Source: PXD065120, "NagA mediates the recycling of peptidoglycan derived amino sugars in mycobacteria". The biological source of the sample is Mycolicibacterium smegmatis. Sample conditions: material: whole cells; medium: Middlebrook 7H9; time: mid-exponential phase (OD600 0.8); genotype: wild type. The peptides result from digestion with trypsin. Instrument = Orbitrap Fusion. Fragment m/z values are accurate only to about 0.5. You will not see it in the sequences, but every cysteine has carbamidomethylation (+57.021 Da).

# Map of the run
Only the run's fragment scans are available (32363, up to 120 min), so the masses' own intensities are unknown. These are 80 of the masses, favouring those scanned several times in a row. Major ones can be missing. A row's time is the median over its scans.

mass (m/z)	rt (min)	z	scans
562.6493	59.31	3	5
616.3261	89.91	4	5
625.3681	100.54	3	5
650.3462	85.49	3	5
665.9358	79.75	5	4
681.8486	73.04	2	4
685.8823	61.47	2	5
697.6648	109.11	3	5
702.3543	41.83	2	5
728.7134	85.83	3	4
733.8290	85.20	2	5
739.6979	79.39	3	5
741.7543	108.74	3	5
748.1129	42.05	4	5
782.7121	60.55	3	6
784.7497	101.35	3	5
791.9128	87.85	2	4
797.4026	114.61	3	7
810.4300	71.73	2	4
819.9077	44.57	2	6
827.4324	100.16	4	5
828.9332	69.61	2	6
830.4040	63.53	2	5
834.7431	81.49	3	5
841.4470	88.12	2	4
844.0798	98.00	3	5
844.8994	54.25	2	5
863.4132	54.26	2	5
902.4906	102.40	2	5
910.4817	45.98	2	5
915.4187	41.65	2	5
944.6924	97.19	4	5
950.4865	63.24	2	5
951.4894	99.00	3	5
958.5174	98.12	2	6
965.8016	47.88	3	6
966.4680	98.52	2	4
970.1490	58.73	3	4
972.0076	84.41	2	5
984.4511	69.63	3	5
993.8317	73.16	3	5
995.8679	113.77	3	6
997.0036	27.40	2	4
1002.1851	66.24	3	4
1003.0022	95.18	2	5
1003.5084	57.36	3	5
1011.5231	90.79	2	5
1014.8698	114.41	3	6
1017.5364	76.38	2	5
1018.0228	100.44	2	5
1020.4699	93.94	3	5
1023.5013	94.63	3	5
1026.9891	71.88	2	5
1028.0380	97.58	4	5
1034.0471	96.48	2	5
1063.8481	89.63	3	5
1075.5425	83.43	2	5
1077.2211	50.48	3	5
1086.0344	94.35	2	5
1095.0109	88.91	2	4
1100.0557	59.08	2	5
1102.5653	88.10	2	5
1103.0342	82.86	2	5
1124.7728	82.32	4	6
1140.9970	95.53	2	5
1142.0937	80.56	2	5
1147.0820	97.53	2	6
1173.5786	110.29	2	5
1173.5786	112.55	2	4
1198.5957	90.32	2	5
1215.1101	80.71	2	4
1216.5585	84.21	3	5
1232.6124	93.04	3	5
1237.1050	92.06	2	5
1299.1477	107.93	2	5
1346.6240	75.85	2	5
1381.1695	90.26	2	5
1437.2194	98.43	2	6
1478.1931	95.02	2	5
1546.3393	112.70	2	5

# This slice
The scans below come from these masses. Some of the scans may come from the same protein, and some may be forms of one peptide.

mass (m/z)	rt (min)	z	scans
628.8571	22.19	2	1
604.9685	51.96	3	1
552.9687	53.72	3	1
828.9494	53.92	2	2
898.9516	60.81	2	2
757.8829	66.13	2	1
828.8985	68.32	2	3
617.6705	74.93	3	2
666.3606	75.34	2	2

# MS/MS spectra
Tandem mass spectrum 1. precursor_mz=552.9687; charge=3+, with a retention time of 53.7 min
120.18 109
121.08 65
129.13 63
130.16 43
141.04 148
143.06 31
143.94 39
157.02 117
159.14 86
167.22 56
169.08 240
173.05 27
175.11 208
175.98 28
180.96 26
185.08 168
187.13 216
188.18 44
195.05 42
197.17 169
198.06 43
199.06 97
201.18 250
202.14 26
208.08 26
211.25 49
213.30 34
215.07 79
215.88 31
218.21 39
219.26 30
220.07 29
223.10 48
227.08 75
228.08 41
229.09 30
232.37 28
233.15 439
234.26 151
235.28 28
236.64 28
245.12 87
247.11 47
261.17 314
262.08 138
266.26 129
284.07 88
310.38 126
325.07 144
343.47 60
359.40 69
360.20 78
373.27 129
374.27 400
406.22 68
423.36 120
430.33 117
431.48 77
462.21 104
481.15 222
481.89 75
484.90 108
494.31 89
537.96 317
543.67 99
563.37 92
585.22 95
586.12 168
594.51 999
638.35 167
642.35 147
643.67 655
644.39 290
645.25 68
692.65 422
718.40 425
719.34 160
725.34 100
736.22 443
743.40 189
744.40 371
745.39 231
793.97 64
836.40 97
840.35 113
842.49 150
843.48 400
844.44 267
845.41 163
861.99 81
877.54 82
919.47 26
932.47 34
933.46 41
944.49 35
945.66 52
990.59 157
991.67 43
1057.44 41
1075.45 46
Top candidate: ADSPVLLVDTTDRVR
Match probability: 0.99
Ion assignments:
175.11 y1
430.33 y3
374.27 y6^2
481.15 y8^2
537.96 y9^2
594.51 y10^2
643.67 y11^2
462.21 y12^3
736.22 y13^2
187.13 b2
157.02 y1-H2O
169.08 b2-H2O
159.14 a2
692.65 y12^2 or b13^2

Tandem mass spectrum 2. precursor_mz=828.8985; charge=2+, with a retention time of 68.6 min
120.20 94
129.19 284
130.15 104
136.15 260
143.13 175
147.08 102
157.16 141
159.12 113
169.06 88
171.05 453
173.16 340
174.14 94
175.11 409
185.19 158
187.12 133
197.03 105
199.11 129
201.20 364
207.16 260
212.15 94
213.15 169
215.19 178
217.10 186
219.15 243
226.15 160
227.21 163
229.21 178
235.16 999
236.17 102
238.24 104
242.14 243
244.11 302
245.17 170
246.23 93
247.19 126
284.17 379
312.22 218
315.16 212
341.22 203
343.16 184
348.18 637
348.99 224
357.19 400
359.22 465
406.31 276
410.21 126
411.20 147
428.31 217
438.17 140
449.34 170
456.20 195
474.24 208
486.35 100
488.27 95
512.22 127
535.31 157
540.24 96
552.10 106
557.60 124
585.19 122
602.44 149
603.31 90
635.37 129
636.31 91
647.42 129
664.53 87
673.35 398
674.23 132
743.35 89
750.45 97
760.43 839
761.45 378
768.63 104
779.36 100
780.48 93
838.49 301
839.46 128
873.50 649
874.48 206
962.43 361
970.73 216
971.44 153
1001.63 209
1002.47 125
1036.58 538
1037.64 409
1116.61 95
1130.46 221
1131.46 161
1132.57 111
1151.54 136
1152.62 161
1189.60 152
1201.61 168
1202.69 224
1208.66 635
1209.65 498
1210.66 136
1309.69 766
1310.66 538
Top candidate: M(ox)SLTGDYLSAQDALR
Match probability: 0.99
Ion assignments:
175.11 y1
359.22 y3
474.24 y4
602.44 y5
673.35 y6
760.43 y7
873.50 y8
1036.58 y9
1151.54 y10
1208.66 y11
1309.69 y12
235.16 b2
348.18 b3
449.34 b4
157.16 y1-H2O
341.22 y3-H2O
743.35 y7-NH3
217.10 b2-H2O
488.27 b5-H2O
207.16 a2
136.15 imm(Y)
674.23 y6 13C
761.45 y7 13C
874.48 y8 13C
1037.64 y9 13C
1209.65 y11 13C
1310.66 y12 13C

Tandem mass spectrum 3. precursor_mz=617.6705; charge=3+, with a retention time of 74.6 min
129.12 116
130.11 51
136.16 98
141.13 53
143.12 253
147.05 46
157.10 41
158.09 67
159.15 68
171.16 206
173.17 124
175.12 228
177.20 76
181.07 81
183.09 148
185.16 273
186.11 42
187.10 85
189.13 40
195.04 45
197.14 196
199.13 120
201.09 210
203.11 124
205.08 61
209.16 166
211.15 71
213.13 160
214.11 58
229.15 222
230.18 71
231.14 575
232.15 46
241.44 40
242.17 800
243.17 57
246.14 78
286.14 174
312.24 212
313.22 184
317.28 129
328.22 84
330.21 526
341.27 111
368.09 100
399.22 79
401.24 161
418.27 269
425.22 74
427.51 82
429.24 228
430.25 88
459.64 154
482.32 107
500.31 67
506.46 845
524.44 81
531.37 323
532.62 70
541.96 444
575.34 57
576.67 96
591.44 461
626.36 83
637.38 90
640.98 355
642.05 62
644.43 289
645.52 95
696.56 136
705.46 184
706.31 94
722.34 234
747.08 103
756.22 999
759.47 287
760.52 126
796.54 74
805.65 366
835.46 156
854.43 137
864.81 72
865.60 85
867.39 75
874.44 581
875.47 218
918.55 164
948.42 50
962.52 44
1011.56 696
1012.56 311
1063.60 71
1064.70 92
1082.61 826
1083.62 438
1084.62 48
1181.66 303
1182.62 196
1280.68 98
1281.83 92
Top candidate: AGLVTEVVAHDDLLTAAR
Match probability: 0.99
Ion assignments:
175.12 y1
246.14 y2
317.28 y3
159.15 y3^2
418.27 y4
531.37 y5
644.43 y6
759.47 y7
874.44 y8
1011.56 y9
506.46 y9^2
1082.61 y10
541.96 y10^2
1181.66 y11
591.44 y11^2
1280.68 y12
640.98 y12^2
705.46 y13^2
756.22 y14^2
805.65 y15^2
129.12 b2
242.17 b3
341.27 b4
157.10 y1-H2O
158.09 y1-NH3
229.15 y2-NH3
401.24 y4-NH3
696.56 y13-H2O^2
747.08 y14-H2O^2
796.54 y15-H2O^2
645.52 y6 13C
760.52 y7 13C
875.47 y8 13C
1012.56 y9 13C
1083.62 y10 13C
1182.62 y11 13C
1281.83 y12 13C

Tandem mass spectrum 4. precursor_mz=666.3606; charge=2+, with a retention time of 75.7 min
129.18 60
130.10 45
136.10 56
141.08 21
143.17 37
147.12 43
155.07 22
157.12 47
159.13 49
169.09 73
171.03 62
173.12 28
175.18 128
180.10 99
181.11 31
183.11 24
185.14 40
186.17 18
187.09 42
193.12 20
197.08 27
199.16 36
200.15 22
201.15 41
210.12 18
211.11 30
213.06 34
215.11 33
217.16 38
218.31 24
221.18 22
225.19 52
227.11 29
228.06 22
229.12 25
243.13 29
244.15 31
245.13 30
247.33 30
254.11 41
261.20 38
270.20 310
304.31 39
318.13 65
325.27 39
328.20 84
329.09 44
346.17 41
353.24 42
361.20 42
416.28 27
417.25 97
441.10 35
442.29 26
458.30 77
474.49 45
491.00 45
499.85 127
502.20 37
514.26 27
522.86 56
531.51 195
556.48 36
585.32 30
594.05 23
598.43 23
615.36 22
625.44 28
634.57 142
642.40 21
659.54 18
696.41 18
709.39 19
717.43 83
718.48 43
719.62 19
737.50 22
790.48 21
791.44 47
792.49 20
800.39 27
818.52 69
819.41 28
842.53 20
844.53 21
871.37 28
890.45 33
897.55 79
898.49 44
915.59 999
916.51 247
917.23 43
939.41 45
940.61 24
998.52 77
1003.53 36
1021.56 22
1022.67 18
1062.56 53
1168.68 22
Top candidate: VGLM(ox)PTWGLSVR
Match probability: 0.99
Ion assignments:
175.18 y1
361.20 y3
474.49 y4
531.51 y5
717.43 y6
818.52 y7
915.59 y8
1062.56 y9
270.20 b3
417.25 b4
615.36 b6
897.55 y8-H2O
129.18 a2
159.13 imm(W)
718.48 y6 13C
819.41 y7 13C
916.51 y8 13C

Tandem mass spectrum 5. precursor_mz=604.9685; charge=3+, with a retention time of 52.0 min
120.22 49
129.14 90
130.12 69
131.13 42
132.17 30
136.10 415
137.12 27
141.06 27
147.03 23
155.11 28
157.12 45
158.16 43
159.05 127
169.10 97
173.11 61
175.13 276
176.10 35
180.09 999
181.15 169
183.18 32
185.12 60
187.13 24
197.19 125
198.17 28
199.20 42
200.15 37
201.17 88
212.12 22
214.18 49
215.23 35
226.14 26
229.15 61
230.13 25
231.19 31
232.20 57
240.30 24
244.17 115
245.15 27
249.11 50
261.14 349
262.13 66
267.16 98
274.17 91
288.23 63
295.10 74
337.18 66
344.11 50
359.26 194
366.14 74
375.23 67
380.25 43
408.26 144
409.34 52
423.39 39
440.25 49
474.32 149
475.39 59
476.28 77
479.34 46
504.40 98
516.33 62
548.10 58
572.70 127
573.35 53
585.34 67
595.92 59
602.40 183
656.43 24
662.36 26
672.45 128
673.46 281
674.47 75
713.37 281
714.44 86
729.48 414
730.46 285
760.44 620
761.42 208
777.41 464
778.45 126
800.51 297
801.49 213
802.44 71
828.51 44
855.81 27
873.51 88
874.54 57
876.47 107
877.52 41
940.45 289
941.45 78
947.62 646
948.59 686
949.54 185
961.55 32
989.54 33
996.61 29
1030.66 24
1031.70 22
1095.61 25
Against scan 2, the neutral mass is about 156.10 Da heavier. The peaks in common include that scan's y1, y3, y4, y5, y6, y7 and y8. Moved by the same mass: that scan's b3 to 504.40 (b4 here).
Top candidate: RM(ox)SLTGDYLSAQDALR
Match probability: 0.99
Ion assignments:
175.13 y1
288.23 y2
359.26 y3
180.09 y3^2
474.32 y4
602.40 y5
673.46 y6
760.44 y7
873.51 y8
504.40 b4
662.36 b6
777.41 b7
940.45 b8
157.12 y1-H2O
585.34 y5-NH3
129.14 a1
136.10 imm(Y)
475.39 y4 13C
674.47 y6 13C
761.42 y7 13C
778.45 b7 13C
874.54 y8 13C
941.45 b8 13C

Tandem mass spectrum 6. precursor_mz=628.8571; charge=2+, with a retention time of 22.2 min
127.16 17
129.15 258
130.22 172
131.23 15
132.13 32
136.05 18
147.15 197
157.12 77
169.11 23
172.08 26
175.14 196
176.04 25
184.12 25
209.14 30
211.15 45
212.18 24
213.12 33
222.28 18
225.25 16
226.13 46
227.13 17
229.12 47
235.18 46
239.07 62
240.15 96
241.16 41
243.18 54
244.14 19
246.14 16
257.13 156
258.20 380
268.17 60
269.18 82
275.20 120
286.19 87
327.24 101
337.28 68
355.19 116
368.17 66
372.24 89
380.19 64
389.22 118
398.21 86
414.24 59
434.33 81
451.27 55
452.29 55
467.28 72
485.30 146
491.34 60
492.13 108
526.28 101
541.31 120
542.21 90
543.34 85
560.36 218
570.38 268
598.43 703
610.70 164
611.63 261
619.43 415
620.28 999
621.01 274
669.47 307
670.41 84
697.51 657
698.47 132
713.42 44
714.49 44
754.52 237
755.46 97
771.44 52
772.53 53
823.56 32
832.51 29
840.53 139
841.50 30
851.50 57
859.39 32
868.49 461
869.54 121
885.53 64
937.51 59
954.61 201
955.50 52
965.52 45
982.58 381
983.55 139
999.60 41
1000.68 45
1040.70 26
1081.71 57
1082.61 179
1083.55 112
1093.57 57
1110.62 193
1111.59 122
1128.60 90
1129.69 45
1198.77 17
Top candidate: RVAASIVGNNQK
Match probability: 0.99
Ion assignments:
147.15 y1
275.20 y2
389.22 y3
560.36 y5
772.53 y7
327.24 b3
398.21 b4
485.30 b5
598.43 b6
697.51 b7
754.52 b8
868.49 b9
982.58 b10
1110.62 b11
257.13 y2-H2O
258.20 y2-NH3
372.24 y3-NH3
380.19 b4-H2O
467.28 b5-H2O
851.50 b9-NH3
965.52 b10-NH3
1093.57 b11-NH3
570.38 a6
669.47 a7
840.53 a9
954.61 a10
129.15 a1 or y1-H2O
1082.61 y11-H2O or a11
620.28 parent-H2O^2
698.47 b7 13C
869.54 b9 13C
1111.59 b11 13C

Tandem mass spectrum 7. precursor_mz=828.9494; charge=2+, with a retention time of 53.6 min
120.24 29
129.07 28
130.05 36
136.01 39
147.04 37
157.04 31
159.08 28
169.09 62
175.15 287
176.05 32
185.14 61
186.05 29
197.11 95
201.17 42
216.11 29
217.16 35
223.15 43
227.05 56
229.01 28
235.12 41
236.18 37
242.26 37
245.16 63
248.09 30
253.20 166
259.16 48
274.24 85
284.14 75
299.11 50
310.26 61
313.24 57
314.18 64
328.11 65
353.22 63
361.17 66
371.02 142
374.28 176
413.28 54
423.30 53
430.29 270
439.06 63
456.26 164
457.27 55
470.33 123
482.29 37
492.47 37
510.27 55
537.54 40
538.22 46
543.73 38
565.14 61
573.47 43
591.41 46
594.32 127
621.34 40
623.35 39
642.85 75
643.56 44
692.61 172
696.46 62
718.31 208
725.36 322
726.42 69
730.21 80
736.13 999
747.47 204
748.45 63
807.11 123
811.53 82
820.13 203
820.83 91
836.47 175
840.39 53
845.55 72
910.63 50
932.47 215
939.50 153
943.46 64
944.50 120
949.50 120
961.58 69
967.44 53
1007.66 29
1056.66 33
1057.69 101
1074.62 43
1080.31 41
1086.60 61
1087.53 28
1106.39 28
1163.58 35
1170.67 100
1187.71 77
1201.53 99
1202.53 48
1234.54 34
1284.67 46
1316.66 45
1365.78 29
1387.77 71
Same neutral mass as scan 1, in a different charge state and at about the same time. Shared peaks include that scan's y1, y3, y10^2 and y13^2.
Top candidate: ADSPVLLVDTTDRVR
Match probability: 0.99
Ion assignments:
175.15 y1
274.24 y2
430.29 y3
747.47 y6
961.58 y8
1074.62 y9
1187.71 y10
594.32 y10^2
736.13 y13^2
371.02 b4
470.33 b5
696.46 b7
910.63 b9
413.28 y3-NH3
943.46 y8-H2O
944.50 y8-NH3
1056.66 y9-H2O
1170.67 y10-NH3
169.09 b2-H2O
353.22 b4-H2O
159.08 a2
692.61 y12^2 or b13^2
820.13 parent-H2O^2
748.45 y6 13C

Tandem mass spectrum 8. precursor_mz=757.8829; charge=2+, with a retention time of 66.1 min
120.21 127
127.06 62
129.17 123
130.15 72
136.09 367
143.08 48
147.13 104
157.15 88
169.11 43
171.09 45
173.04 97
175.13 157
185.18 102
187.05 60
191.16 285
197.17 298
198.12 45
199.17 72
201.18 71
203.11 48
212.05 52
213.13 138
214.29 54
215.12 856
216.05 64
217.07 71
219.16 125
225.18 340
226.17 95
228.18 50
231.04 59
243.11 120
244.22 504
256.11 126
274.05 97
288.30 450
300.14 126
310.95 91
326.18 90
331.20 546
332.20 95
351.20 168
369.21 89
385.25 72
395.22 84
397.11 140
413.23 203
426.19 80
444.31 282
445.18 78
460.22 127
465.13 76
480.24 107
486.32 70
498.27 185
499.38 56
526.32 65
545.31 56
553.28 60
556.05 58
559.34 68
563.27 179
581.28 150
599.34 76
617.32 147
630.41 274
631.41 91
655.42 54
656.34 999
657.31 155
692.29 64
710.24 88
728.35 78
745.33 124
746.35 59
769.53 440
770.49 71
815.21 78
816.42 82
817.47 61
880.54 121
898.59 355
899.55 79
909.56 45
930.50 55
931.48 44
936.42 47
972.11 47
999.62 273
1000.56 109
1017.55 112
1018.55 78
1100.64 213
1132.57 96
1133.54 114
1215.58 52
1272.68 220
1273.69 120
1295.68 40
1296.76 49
Top candidate: ELGDTTELPDISPK
Match probability: 0.99
Ion assignments:
147.13 y1
244.22 y2
331.20 y3
444.31 y4
559.34 y5
656.34 y6
769.53 y7
385.25 y7^2
898.59 y8
999.62 y9
1100.64 y10
1215.58 y11
1272.68 y12
243.11 b2
300.14 b3
617.32 b6
746.35 b7
129.17 y1-H2O
880.54 y8-H2O
225.18 b2-H2O
498.27 b5-H2O
599.34 b6-H2O
728.35 b7-H2O
215.12 a2
445.18 y4 13C
499.38 b5-H2O 13C
657.31 y6 13C
770.49 y7 13C
899.55 y8 13C
1000.56 y9 13C
1273.69 y12 13C

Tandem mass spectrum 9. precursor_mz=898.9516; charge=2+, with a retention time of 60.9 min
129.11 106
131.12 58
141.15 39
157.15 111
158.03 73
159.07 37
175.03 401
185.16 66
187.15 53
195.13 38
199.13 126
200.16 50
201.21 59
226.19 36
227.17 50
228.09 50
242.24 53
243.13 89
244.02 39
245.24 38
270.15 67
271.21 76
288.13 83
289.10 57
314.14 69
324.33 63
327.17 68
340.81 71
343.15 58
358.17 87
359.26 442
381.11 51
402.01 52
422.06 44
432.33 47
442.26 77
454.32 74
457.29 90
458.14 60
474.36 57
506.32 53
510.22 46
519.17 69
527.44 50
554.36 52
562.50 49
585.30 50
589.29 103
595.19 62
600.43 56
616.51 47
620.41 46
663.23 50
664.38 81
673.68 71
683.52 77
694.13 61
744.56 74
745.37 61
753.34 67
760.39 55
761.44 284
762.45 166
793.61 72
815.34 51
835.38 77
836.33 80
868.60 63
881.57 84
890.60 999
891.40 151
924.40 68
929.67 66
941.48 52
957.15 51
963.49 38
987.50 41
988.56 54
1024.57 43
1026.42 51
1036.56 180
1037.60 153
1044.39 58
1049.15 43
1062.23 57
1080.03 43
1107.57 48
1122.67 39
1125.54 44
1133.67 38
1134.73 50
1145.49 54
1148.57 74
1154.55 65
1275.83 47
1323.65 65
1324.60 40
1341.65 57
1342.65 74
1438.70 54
Relative to scan 5, this peptide measures about 16.00 Da lighter. The peaks in common include scan 5's y1, y3, y4 and y7. Moved by the same mass: that scan's b7 to 761.44, b8 to 924.40.
Top candidate: RMSLTGDYLSAQDALR
Match probability: 0.98
Ion assignments:
175.03 y1
359.26 y3
474.36 y4
760.39 y7
1036.56 y9
589.29 b5
761.44 b7
924.40 b8
1323.65 b12
1438.70 b13
157.15 y1-H2O
457.29 y4-NH3
585.30 y5-NH3
358.17 b3-NH3
1107.57 b10-NH3
129.11 a1
288.13 b2 or y2
762.45 b7 13C
1324.60 b12 13C

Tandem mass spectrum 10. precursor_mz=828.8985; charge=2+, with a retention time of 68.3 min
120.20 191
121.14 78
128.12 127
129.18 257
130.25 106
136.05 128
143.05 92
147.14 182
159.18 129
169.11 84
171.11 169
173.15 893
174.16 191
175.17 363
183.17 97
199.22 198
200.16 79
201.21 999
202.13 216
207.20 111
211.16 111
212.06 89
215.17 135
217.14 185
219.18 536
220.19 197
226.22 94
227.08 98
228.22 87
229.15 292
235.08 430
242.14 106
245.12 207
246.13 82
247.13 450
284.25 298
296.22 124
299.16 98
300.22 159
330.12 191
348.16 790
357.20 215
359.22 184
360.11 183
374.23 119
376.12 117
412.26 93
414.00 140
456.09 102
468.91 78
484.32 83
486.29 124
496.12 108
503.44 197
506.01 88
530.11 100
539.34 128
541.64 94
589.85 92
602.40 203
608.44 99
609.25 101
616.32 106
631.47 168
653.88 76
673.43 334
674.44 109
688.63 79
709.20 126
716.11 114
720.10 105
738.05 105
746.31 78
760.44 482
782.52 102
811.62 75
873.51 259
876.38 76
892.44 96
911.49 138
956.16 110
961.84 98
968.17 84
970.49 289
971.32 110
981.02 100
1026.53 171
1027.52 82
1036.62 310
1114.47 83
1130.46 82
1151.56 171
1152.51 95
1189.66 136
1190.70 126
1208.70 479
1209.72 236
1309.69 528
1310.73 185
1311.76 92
The same precursor as scan 2 and at about the same time. Shared peaks include that scan's y5, y6, y7, y8, y9, y10, y11 and y12.
Top candidate: M(ox)SLTGDYLSAQDALR
Match probability: 0.98
Ion assignments:
175.17 y1
359.22 y3
602.40 y5
673.43 y6
760.44 y7
873.51 y8
1036.62 y9
1151.56 y10
1208.70 y11
1309.69 y12
235.08 b2
348.16 b3
746.31 y14-H2O^2
217.14 b2-H2O
330.12 b3-H2O
207.20 a2
136.05 imm(Y)
674.44 y6 13C
1152.51 y10 13C
1209.72 y11 13C
1310.73 y12 13C

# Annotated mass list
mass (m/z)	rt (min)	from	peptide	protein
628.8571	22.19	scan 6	RVAASIVGNNQK	echA16
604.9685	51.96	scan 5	RM(ox)SLTGDYLSAQDALR	echA16
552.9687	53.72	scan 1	ADSPVLLVDTTDRVR	echA16
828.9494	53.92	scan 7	ADSPVLLVDTTDRVR	echA16
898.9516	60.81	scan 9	RMSLTGDYLSAQDALR	echA16
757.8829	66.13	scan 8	ELGDTTELPDISPK	echA16
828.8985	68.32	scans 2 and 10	M(ox)SLTGDYLSAQDALR	echA16
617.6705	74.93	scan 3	AGLVTEVVAHDDLLTAAR	echA16
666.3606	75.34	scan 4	VGLM(ox)PTWGLSVR	echA16

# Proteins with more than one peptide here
- Scans 1, 2, 3, 4, 5, 6, 7, 8, 9 and 10: 7 peptides of Enoyl-CoA hydratase, EchA16_2 (echA16, I7G714). These scans cover residues 5-19, 73-86, 131-142 and 154-199 of its 255 residues.